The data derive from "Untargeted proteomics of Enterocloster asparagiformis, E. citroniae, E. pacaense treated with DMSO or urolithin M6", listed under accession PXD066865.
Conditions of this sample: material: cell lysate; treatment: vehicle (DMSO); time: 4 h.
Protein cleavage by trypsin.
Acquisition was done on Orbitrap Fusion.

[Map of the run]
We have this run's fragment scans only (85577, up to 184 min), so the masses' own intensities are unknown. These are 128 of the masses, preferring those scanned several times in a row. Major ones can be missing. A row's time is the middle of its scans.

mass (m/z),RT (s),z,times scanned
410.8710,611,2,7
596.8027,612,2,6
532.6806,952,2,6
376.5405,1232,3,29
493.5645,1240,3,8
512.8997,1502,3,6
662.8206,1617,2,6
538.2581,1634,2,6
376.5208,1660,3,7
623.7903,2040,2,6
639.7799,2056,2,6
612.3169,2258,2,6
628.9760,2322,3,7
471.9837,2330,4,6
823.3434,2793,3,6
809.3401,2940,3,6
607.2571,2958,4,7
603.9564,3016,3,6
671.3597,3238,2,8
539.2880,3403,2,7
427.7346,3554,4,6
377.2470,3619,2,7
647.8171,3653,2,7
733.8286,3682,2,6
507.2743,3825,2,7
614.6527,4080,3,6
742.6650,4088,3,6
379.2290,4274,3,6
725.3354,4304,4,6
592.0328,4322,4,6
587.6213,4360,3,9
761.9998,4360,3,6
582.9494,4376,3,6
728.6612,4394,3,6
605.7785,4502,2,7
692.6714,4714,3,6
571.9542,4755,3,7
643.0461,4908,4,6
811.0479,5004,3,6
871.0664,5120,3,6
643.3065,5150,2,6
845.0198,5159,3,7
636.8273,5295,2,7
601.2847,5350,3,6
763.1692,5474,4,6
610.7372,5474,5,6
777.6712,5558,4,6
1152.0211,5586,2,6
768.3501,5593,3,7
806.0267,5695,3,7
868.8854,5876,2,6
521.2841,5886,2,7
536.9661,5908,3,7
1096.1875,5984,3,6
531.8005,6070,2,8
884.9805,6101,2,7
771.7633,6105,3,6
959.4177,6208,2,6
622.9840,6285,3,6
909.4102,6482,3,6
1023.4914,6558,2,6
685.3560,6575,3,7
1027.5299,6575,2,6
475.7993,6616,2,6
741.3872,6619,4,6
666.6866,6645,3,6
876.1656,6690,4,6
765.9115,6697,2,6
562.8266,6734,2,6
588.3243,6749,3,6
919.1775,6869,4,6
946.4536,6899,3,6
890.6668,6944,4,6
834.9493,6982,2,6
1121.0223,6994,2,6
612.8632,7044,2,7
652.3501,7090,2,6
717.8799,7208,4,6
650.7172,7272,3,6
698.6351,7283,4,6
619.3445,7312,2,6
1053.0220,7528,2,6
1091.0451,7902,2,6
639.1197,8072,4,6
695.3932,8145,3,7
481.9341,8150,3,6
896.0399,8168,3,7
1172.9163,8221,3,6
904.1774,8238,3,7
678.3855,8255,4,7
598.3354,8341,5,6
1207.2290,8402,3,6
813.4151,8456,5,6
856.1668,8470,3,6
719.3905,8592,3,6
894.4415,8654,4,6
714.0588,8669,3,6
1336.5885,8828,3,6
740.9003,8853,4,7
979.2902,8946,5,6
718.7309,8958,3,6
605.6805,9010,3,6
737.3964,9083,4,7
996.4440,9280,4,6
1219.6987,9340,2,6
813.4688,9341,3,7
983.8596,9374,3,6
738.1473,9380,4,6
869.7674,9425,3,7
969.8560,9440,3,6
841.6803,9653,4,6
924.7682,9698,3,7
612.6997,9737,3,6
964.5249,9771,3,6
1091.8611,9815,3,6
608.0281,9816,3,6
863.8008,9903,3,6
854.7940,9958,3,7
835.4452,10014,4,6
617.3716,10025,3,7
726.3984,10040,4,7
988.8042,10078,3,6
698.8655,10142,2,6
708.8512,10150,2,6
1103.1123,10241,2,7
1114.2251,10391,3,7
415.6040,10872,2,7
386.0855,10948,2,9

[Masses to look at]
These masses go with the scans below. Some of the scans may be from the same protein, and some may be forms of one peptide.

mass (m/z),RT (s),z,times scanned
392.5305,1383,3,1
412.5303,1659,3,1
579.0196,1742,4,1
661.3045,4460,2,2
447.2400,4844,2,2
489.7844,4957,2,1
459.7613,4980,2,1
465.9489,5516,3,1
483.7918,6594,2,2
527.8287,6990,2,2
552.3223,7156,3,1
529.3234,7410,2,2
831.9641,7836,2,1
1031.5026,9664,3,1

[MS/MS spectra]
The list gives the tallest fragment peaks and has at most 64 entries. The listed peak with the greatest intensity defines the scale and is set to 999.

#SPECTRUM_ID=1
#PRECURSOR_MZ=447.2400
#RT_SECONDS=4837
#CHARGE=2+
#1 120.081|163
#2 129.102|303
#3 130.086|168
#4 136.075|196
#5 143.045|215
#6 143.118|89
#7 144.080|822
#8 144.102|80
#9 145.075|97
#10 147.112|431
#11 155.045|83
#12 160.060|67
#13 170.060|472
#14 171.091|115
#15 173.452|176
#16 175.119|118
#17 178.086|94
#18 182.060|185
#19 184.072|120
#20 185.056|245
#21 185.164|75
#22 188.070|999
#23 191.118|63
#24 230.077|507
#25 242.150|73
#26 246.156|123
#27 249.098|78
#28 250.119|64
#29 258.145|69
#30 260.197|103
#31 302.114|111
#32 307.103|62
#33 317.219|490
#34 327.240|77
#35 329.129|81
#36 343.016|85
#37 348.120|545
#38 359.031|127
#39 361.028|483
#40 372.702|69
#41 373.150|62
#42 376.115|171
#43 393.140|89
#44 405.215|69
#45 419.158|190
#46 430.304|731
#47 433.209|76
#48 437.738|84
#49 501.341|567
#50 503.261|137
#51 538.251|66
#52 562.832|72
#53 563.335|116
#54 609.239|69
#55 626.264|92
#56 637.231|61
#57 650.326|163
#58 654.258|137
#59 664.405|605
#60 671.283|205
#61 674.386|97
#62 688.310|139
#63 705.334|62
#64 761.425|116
Assignments: 147.112 (y1 +K), 317.219 (y3 +AV), 430.304 (y4 +I), 664.405 (y6 +FS), 230.077 (b2 +ND), 129.102 (y1-18), 130.086 (y1-17), 761.425 (y7-18), 120.081 (imm F)
Proposed sequence: NDFSIAVK 90%
Protein: Flagellar hook-associated protein 1 (ABID13_002011, A0ABV2FWY1, Enterocloster citroniae)

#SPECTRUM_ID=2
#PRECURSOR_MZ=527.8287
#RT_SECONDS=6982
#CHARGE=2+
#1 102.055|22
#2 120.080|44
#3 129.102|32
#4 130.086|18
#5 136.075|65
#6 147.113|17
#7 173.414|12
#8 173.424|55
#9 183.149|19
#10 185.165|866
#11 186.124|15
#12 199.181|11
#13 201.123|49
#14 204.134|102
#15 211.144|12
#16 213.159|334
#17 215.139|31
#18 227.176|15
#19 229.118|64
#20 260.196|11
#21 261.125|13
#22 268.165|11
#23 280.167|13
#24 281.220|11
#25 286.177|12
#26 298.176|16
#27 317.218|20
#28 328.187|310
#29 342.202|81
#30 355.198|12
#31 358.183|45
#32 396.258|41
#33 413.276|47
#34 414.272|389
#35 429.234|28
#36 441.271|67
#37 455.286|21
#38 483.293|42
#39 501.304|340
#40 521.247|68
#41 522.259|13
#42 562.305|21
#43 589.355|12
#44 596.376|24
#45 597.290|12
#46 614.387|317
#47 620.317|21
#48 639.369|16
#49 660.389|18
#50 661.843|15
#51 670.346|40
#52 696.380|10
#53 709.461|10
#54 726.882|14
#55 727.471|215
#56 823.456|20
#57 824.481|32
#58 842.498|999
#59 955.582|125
Assignments: 147.113 (y1 +K), 204.134 (y2 +G), 317.218 (y3 +I), 414.272 (y4 +P), 501.304 (y5 +S), 614.387 (y6 +L), 727.471 (y7 +L), 842.498 (y8 +D), 955.582 (y9 +L), 213.159 (b2 +VL), 328.187 (b3 +D), 441.271 (b4 +L), 129.102 (y1-18), 130.086 (y1-17), 186.124 (y2-18), 396.258 (y4-18), 483.293 (y5-18), 596.376 (y6-18), 709.461 (y7-18), 824.481 (y8-18), 185.165 (a2), 413.276 (a4), 183.149 (internal PI-28), 199.181 (internal LL-28), 201.123 (internal LS), 211.144 (internal PI), 227.176 (internal LL), 229.118 (internal LD), 268.165 (internal PIG), 280.167 (internal LSP-18), 298.176 (internal LSP), 342.202 (internal LDL), 355.198 (internal SPIG), 429.234 (internal DLLS), 455.286 (internal LDLL)
Proposed sequence: VLDLLSPIGK 99%
Protein: Transcription termination factor Rho (rho, C0CU40, [Clostridium] asparagiforme)

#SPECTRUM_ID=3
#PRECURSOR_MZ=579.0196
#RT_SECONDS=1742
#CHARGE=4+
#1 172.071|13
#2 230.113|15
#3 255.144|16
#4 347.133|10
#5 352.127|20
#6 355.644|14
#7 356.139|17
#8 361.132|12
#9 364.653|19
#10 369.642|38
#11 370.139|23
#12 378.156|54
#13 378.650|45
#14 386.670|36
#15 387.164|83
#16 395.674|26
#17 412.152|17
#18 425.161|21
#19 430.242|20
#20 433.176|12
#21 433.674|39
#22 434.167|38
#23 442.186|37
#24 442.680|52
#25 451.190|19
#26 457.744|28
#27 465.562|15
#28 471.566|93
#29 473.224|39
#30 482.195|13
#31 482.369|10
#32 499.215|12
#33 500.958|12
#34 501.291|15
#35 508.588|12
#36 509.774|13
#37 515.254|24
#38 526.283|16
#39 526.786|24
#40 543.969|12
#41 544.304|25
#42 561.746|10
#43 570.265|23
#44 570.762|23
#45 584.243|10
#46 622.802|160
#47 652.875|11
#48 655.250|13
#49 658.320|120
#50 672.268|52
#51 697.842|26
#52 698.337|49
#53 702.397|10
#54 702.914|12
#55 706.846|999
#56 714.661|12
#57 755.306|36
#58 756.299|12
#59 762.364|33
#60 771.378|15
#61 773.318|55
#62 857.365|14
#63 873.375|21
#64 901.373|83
Assignments: 430.242 (y4), 457.744 (y8(2+)), 515.254 (y9(2+) +D), 622.802 (y11(2+) +SQ), 658.320 (y12(2+) +A), 706.846 (y13(2+) +P), 471.566 (y13(3+)), 714.661 (y19(3+)), 172.071 (b2 +GN), 672.268 (b6), 773.318 (b7 +T), 387.164 (b7(2+)), 901.373 (b8 +Q), 451.190 (b8(2+)), 255.144 (y2-17), 697.842 (y13-18(2+)), 698.337 (y13-17(2+)), 762.364 (y14-17(2+)), 755.306 (b7-18), 378.156 (b7-18(2+)), 378.650 (b7-17(2+)), 442.186 (b8-18(2+)), 442.680 (b8-17(2+)), 873.375 (a8), 230.113 (internal TQ), 499.215 (internal PASQD)
Proposed sequence: GNDRDNTQPASQDREAQSAPR 90%
Protein: Transcription termination factor Rho (rho, C0CU40, [Clostridium] asparagiforme)

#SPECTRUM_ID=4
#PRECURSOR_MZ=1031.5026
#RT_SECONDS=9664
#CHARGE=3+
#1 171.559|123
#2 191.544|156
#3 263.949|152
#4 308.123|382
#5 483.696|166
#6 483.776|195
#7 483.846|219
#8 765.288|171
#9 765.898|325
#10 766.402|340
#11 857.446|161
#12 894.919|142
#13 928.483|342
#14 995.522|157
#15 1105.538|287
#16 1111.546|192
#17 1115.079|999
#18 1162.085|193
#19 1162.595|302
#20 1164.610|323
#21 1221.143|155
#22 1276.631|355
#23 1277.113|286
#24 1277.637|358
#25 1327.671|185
Assignments: nothing assigned
Proposed sequence: no confident match

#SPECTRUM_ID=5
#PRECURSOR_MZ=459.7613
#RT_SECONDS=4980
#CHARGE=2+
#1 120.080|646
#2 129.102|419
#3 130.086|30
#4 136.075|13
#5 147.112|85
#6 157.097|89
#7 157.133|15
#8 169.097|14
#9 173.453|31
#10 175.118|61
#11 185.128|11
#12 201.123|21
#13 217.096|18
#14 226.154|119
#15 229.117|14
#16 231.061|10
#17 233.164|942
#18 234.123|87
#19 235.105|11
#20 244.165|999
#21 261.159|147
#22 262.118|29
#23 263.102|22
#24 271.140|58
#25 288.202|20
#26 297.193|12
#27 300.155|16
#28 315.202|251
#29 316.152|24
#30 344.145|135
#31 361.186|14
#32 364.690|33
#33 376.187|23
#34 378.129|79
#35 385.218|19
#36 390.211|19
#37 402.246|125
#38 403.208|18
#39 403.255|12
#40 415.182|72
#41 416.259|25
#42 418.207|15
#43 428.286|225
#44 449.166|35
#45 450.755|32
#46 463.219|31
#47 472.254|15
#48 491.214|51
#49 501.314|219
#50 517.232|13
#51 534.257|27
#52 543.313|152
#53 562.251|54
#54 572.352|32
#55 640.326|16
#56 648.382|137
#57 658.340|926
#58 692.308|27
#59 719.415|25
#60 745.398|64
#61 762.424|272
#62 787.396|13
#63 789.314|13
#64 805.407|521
Assignments: 175.118 (y1 +R), 288.202 (y2 +L), 402.246 (y3 +N), 501.314 (y4 +V), 648.382 (y5 +F), 762.424 (y6 +N), 157.097 (b2 +GV), 271.140 (b3 +N), 418.207 (b4 +F), 385.218 (y3-17), 745.398 (y6-17), 129.102 (a2), 390.211 (a4), 450.755 (parent-18(2+)), 361.186 (internal VNF), 120.080 (imm F)
Proposed sequence: GVNFVNLR 99%
Protein: Imidazole glycerol phosphate synthase subunit HisF (hisF, A0AA41FFF0, Enterocloster citroniae)
Another precursor seems to contribute: LFDDIAPK [z=2] - 147.112 (y1), 244.165 (y2), 261.159 (b2), 315.202 (y3), 376.187 (b3), 428.286 (y4), 491.214 (b4), 543.313 (y5), 658.340 (y6), 805.407 (y7)

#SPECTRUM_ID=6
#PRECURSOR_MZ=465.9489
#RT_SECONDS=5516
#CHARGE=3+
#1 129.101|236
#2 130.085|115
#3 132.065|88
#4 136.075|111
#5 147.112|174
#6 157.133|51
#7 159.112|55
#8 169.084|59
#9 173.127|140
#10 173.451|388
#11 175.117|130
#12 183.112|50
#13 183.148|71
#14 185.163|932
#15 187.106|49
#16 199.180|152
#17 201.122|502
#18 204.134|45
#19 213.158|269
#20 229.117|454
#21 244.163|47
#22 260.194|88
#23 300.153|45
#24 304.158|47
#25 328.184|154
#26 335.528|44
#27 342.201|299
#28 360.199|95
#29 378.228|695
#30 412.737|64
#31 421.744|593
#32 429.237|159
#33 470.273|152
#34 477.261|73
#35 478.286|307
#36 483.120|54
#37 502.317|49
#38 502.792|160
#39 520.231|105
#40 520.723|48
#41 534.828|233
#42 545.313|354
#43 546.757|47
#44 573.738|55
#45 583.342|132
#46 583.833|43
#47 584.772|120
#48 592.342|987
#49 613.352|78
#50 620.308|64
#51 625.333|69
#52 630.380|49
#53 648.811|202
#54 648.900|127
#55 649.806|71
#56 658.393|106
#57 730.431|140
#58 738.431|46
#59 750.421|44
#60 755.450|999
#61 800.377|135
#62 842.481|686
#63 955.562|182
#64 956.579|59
Compared with scan 2, the neutral mass is about 341.18 Da heavier. Shared peaks include scan 2's b2 and b3. Shifted by that mass: scan 2's y2 to 545.313 (y5 here), y3 to 658.393 (y6 here), y4 to 755.450 (y7 here), y5 to 842.481 (y8 here), y6 to 955.562 (y9 here).
Assignments: 175.117 (y1 +R), 360.199 (y3 +GQ), 545.313 (y5 +GK), 658.393 (y6 +I), 755.450 (y7 +P), 378.228 (y7(2+)), 842.481 (y8 +S), 421.744 (y8(2+)), 955.562 (y9 +L), 478.286 (y9(2+)), 534.828 (y10(2+) +L), 592.342 (y11(2+) +D), 213.158 (b2 +VL), 328.184 (b3 +D), 738.431 (b7), 412.737 (y8-18(2+)), 583.833 (y11-17(2+)), 185.163 (a2), 173.127 (internal LS-28), 183.112 (internal LS-18), 201.122 (internal LS), 229.117 (internal LD), 342.201 (internal LDL)
Proposed sequence: VLDLLSPIGKGQR 99%
Protein: Transcription termination factor Rho (rho, C0CU40, [Clostridium] asparagiforme)

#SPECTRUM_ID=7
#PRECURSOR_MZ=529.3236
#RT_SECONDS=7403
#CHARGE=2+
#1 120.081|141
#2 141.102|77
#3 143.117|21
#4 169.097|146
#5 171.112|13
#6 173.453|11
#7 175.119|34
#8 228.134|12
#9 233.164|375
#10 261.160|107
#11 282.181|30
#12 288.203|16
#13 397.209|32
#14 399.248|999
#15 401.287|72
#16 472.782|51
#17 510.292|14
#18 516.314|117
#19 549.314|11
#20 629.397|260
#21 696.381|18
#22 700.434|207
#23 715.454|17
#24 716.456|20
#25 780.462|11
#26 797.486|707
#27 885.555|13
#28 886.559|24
Assignments: 175.119 (y1 +R), 288.203 (y2 +L), 401.287 (y3 +I), 516.314 (y4 +D), 629.397 (y5 +I), 700.434 (y6 +A), 797.486 (y7 +P), 399.248 (y7(2+)), 472.782 (y8(2+) +F), 261.160 (b2 +IF), 780.462 (y7-17), 233.164 (a2), 141.102 (internal PA-28), 169.097 (internal PA), 282.181 (internal PAI), 397.209 (internal PAID), 510.292 (internal PAIDI), 120.081 (imm F)
Proposed sequence: IFPAIDILR 99%
Protein: Transcription termination factor Rho (rho, C0CU40, [Clostridium] asparagiforme)

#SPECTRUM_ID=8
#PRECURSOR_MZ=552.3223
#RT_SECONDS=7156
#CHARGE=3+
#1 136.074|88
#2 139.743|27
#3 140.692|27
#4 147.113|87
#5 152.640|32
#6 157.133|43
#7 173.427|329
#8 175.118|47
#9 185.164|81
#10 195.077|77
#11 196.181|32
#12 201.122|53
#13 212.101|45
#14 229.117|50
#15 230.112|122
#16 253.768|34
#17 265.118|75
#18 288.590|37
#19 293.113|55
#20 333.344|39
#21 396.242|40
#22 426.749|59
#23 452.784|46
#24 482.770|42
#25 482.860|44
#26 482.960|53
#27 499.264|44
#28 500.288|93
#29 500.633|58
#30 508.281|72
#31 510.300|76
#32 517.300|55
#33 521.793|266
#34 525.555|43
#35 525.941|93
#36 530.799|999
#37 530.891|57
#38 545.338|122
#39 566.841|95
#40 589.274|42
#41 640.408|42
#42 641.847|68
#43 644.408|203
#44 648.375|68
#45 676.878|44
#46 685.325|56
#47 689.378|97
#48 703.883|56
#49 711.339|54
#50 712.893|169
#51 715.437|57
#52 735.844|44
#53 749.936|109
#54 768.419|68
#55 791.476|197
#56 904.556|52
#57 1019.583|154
Assignments: 147.113 (y1 +K), 715.437 (y6), 426.749 (y7(2+) +H), 508.281 (y8(2+) +Y), 749.936 (y12(2+)), 640.408 (b6), 641.847 (b11(2+)), 676.878 (y11-18(2+)), 510.300 (b5-17), 689.378 (b12-18(2+)), 136.074 (imm Y)
Proposed sequence: GVKELLYHVNELLK 75%
Protein: GTPase Obg (obg, C0D9L1, [Clostridium] asparagiforme), if the peptide is right
Another precursor seems to contribute: TQEYIDLFVELRK [z=3] - 230.112 (b2), 545.338 (y4), 644.408 (y5), 791.476 (y6), 1019.583 (y8)

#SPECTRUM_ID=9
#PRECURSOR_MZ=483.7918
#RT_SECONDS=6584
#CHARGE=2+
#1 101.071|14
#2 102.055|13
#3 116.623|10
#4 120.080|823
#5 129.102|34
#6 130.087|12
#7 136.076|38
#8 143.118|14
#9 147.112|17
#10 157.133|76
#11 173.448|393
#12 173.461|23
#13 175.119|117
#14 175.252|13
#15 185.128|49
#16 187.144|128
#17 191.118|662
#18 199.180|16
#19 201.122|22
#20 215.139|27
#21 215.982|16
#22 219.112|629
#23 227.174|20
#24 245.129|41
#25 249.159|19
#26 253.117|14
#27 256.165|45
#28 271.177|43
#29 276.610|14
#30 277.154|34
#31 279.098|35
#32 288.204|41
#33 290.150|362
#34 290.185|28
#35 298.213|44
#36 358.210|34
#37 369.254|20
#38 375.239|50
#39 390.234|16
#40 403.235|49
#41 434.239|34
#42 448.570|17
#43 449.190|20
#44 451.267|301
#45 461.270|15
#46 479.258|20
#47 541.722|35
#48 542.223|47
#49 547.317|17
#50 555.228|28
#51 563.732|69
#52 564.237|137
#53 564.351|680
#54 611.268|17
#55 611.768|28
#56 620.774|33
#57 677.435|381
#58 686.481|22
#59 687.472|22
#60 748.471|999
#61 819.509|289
Assignments: 175.119 (y1 +R), 288.204 (y2 +I), 451.267 (y3 +Y), 564.351 (y4 +L), 677.435 (y5 +L), 748.471 (y6 +A), 819.509 (y7 +A), 219.112 (b2 +FA), 290.150 (b3 +A), 403.235 (b4 +L), 271.177 (y2-17), 434.239 (y3-17), 191.118 (a2), 375.239 (a4), 157.133 (internal AL-28), 185.128 (internal AL), 199.180 (internal LL-28), 227.174 (internal LL), 249.159 (internal LY-28), 256.165 (internal AAL), 277.154 (internal LY), 298.213 (internal ALL), 120.080 (imm F), 136.076 (imm Y)
Proposed sequence: FAALLYIR 99%
Protein: Transcription termination factor Rho (rho, C0CU40, [Clostridium] asparagiforme)

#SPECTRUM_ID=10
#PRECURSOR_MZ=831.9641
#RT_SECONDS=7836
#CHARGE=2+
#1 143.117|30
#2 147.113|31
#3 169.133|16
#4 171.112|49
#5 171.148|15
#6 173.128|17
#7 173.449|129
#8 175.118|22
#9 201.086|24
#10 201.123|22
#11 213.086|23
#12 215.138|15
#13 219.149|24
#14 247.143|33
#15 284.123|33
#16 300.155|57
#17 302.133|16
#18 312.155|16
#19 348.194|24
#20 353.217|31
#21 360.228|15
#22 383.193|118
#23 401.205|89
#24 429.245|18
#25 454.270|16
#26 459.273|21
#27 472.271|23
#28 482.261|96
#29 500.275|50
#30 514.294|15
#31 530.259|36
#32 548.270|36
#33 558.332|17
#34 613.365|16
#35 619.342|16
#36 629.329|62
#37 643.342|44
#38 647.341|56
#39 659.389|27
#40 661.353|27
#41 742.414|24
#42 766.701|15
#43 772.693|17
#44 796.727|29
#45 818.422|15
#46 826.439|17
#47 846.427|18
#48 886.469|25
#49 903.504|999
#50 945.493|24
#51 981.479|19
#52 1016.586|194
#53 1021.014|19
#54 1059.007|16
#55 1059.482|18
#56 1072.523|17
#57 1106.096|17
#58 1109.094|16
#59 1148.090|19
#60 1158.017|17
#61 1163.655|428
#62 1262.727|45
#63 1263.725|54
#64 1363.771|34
Assignments: 175.118 (y1 +R), 459.273 (y5), 558.332 (y6 +V), 659.389 (y7 +T), 903.504 (y9 +PF), 1016.586 (y10 +I), 1163.655 (y11 +F), 1262.727 (y12 +V), 1363.771 (y13 +T), 171.112 (b2 +VA), 300.155 (b3 +E), 401.205 (b4 +T), 500.275 (b5 +V), 647.341 (b6 +F), 886.469 (y9-17), 383.193 (b4-18), 482.261 (b5-18), 629.329 (b6-18), 742.414 (b7-18), 143.117 (a2), 619.342 (a6), 173.128 (internal TV-28), 201.086 (internal AE), 201.123 (internal TV), 219.149 (internal VF-28), 247.143 (internal VF), 284.123 (internal AET-18), 302.133 (internal AET), 348.194 (internal TVF), 360.228 (internal VFI), 1263.725 (y12 13C)
Proposed sequence: VAETVFIPFTVGGGIR 99%
Protein: Imidazole glycerol phosphate synthase subunit HisF (hisF, A0AA41FFF0, Enterocloster citroniae)

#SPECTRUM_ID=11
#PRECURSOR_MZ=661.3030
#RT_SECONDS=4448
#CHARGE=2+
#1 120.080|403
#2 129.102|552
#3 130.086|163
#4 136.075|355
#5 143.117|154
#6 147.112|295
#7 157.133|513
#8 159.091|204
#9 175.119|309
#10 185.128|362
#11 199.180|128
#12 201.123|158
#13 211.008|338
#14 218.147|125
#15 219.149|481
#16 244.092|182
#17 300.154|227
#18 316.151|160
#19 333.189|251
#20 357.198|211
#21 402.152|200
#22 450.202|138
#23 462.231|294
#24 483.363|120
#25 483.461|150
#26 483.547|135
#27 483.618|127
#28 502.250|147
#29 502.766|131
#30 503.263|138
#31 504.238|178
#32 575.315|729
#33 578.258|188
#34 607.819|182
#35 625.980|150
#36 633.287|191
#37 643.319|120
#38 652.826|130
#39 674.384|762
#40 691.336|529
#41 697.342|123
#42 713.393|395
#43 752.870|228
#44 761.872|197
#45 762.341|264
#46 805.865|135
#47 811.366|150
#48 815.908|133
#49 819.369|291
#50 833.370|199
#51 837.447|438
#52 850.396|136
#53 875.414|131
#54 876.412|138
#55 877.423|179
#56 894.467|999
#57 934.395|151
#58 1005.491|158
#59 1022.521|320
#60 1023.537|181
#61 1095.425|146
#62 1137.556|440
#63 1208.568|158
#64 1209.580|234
Assignments: nothing assigned
Proposed sequence: unassigned
Part of the spectrum fits: IADQGYVLETGR [z=2] - 175.119 (y1), 185.128 (b2), 300.154 (b3), 333.189 (y3), 462.231 (y4), 575.315 (y5), 674.384 (y6), 837.447 (y7), 894.467 (y8), 1022.521 (y9), 1137.556 (y10)

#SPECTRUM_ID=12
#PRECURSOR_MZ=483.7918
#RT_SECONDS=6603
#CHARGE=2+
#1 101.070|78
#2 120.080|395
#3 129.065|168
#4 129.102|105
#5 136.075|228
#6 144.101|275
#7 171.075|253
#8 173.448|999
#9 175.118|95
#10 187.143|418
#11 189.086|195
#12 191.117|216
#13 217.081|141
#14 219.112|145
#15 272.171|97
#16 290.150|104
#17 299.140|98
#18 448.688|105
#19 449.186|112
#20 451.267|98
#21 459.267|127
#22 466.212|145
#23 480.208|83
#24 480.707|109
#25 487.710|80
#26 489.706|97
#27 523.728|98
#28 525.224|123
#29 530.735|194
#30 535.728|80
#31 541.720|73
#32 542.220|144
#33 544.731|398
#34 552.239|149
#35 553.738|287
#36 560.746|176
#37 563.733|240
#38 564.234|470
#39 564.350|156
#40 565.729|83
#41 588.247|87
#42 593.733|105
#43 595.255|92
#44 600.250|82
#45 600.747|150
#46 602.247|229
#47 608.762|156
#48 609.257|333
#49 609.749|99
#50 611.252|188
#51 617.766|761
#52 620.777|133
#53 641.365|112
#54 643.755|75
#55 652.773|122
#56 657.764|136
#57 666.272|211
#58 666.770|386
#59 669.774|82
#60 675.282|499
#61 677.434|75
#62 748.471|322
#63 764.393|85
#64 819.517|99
Same precursor as scan 9 and at about the same time. Recurring here: scan 9's b2, b3, y1, y3, y4, y5, y6 and y7.
Assignments: 175.118 (y1 +R), 451.267 (y3 +YI), 564.350 (y4 +L), 677.434 (y5 +L), 748.471 (y6 +A), 819.517 (y7 +A), 219.112 (b2 +FA), 290.150 (b3 +A), 191.117 (a2), 120.080 (imm F), 136.075 (imm Y)
Proposed sequence: FAALLYIR 99%
Protein: Transcription termination factor Rho (rho, C0CU40, [Clostridium] asparagiforme)

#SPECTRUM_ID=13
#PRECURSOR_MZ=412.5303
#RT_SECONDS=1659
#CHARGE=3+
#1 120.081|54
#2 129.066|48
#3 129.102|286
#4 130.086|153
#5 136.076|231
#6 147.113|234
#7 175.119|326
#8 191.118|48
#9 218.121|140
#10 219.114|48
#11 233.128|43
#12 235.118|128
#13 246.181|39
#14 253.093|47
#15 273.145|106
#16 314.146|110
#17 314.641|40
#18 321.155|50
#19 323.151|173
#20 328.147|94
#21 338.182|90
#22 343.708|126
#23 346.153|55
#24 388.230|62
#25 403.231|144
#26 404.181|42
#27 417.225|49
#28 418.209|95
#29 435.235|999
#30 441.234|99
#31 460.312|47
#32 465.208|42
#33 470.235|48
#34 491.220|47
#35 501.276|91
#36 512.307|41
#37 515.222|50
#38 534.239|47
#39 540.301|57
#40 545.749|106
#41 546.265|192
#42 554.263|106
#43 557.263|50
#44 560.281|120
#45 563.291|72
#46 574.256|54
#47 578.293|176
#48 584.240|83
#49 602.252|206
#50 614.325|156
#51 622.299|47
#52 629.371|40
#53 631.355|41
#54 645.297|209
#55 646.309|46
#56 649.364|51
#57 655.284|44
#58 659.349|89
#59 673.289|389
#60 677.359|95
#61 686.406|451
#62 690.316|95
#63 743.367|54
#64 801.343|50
Assignments: 175.119 (y1 +R), 338.182 (y2 +Y), 435.235 (y3 +P), 218.121 (y3(2+)), 563.291 (y4 +Q), 554.263 (y9(2+)), 129.066 (b2 +GA), 515.222 (b5 +DRD), 602.252 (b6 +S), 673.289 (b7 +A), 801.343 (b8 +Q), 321.155 (y2-17), 417.225 (y3-18), 418.209 (y3-17), 546.265 (y4-17), 545.749 (y9-17(2+)), 584.240 (b6-18), 655.284 (b7-18), 574.256 (a6), 645.297 (a7), 136.076 (imm Y)
Proposed sequence: GADRDSAQPYR 99%
Protein: Transcription termination factor Rho (rho, C0CU40, [Clostridium] asparagiforme)

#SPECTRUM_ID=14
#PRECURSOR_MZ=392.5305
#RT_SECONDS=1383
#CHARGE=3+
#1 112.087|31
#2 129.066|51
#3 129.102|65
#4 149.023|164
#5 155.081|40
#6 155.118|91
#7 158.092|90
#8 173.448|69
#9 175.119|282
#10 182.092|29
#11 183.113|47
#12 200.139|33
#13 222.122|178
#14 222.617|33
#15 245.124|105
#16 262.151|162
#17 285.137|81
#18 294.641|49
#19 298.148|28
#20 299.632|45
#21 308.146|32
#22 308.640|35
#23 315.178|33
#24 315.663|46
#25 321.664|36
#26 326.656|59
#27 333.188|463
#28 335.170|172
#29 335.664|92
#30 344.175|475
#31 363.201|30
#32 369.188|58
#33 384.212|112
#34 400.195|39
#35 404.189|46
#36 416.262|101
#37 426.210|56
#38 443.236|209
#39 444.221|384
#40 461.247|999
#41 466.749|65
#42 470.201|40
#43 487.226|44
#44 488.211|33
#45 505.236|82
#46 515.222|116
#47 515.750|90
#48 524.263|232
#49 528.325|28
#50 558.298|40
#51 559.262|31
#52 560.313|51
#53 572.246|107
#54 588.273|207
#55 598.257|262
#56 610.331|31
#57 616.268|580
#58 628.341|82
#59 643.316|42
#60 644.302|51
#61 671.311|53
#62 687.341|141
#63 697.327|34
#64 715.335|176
Assignments: 175.119 (y1 +R), 262.151 (y2 +S), 333.188 (y3 +A), 461.247 (y4 +Q), 560.313 (y5 +V), 466.749 (y8(2+) +RDT), 524.263 (y9(2+) +D), 129.066 (b2 +GA), 400.195 (b4 +DR), 515.222 (b5 +D), 616.268 (b6 +T), 308.640 (b6(2+)), 715.335 (b7 +V), 158.092 (y1-17), 245.124 (y2-17), 315.178 (y3-18), 443.236 (y4-18), 444.221 (y4-17), 222.122 (y4-18(2+)), 222.617 (y4-17(2+)), 515.750 (y9-17(2+)), 598.257 (b6-18), 299.632 (b6-18(2+)), 697.327 (b7-18), 487.226 (a5), 588.273 (a6), 687.341 (a7), 488.211 (internal DRDT), 112.087 (imm R-17)
Proposed sequence: GADRDTVQASR 99%
Protein: Transcription termination factor Rho (rho, C0CU40, [Clostridium] asparagiforme)

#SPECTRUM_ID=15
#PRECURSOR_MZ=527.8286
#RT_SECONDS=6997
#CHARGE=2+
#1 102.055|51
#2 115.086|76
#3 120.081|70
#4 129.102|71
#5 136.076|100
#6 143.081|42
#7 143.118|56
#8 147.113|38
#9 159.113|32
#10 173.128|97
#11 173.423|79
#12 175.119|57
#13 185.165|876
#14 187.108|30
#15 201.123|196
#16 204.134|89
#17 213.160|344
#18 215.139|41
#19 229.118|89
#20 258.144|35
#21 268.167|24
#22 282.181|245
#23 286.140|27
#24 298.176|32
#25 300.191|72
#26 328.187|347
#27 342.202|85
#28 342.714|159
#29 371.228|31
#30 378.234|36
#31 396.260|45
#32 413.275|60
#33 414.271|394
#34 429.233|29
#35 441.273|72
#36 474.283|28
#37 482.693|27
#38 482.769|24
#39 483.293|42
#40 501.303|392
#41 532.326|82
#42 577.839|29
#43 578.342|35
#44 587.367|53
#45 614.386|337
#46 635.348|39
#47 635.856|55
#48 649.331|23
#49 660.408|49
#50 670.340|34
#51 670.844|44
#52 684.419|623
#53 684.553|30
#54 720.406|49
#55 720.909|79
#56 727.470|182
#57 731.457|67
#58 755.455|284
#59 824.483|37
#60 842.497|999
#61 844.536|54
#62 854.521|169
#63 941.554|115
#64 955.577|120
The same precursor as scan 2 and at about the same time. Shared peaks include that scan's y1, y2, y4, y5, y6, y7, y8 and y9.
Assignments: 147.113 (y1 +K), 204.134 (y2 +G), 414.271 (y4 +PI), 501.303 (y5 +S), 614.386 (y6 +L), 727.470 (y7 +L), 842.497 (y8 +D), 955.577 (y9 +L), 213.160 (b2 +VL), 328.187 (b3 +D), 441.273 (b4 +L), 129.102 (y1-18), 187.108 (y2-17), 396.260 (y4-18), 483.293 (y5-18), 824.483 (y8-18), 185.165 (a2), 300.191 (a3), 413.275 (a4), 229.118 (internal LD), 268.167 (internal PIG), 298.176 (internal LSP), 342.202 (internal LDL), 429.233 (internal DLLS)
Proposed sequence: VLDLLSPIGK 99%
Protein: Transcription termination factor Rho (rho, C0CU40, [Clostridium] asparagiforme)
Another precursor seems to contribute: LSVAPLWLR [z=2] - 175.119 (y1), 201.123 (b2), 371.228 (b4), 474.283 (y3), 587.367 (y4), 684.419 (y5), 755.455 (y6), 854.521 (y7), 941.554 (y8)

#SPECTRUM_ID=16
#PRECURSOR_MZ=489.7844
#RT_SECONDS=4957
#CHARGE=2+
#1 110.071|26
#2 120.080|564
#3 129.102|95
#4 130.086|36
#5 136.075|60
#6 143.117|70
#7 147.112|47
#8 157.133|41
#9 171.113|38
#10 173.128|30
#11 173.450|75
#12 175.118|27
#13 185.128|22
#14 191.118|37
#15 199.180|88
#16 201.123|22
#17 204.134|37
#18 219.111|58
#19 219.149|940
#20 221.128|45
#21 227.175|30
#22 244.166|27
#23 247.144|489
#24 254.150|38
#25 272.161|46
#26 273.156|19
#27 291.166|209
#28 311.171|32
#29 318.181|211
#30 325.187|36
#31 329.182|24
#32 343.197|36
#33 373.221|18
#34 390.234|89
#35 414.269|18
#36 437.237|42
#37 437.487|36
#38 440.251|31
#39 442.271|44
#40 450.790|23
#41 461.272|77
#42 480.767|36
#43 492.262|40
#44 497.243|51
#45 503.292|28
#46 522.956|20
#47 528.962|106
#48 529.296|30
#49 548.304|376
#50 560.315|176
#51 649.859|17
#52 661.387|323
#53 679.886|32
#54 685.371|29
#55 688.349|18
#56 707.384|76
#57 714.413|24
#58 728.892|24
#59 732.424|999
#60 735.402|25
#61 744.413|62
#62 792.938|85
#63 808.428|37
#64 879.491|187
Assignments: 147.112 (y1 +K), 204.134 (y2 +G), 291.166 (y3 +S), 390.234 (y4 +V), 461.272 (y5 +A), 548.304 (y6 +S), 661.387 (y7 +L), 732.424 (y8 +A), 879.491 (y9 +F), 440.251 (y9(2+)), 247.144 (b2 +VF), 318.181 (b3 +A), 129.102 (y1-18), 130.086 (y1-17), 273.156 (y3-18), 714.413 (y8-18), 219.149 (a2), 157.133 (internal AL-28), 173.128 (internal LS-28), 185.128 (internal AL), 191.118 (internal FA-28), 201.123 (internal LS), 219.111 (internal FA), 343.197 (internal ALSA), 120.080 (imm F)
Proposed sequence: VFALSAVSGK 99%
Protein: GTPase Obg (obg, C0D9L1, [Clostridium] asparagiforme)
Another precursor seems to contribute: GLTFGGSLAR [z=2] - 171.113 (b2), 175.118 (y1), 272.161 (b3), 503.292 (y5), 560.315 (y6), 707.384 (y7), 808.428 (y8)

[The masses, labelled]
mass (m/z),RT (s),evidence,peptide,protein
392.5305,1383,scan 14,GADRDTVQASR,rho
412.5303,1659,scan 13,GADRDSAQPYR,rho
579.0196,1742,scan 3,GNDRDNTQPASQDREAQSAPR,rho
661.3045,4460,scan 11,not assigned,-
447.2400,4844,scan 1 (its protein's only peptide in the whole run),NDFSIAVK,Flagellar hook-associated protein 1 (A0ABV2FWY1) (rests on one peptide)
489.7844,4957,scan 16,VFALSAVSGK,obg
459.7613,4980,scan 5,GVNFVNLR,hisF
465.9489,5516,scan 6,VLDLLSPIGKGQR,rho
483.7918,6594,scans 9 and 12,FAALLYIR,rho
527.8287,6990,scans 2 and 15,VLDLLSPIGK,rho
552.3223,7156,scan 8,GVKELLYHVNELLK (uncertain),"obg, if the peptide is right"
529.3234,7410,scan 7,IFPAIDILR,rho
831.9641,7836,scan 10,VAETVFIPFTVGGGIR,hisF
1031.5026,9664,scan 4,not assigned,-

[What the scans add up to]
- Scans 2, 3, 6, 7, 9, 12, 13, 14 and 15: 7 peptides of Transcription termination factor Rho (rho, C0CU40, [Clostridium] asparagiforme). These scans cover residues 86-107, 125-145, 298-305, 348-360 and 544-552 of its 612 residues.
- Scans 5 and 10: 2 peptides of Imidazole glycerol phosphate synthase subunit HisF (hisF, A0AA41FFF0, Enterocloster citroniae). These scans cover residues 20-27 and 69-84 of its 253 residues.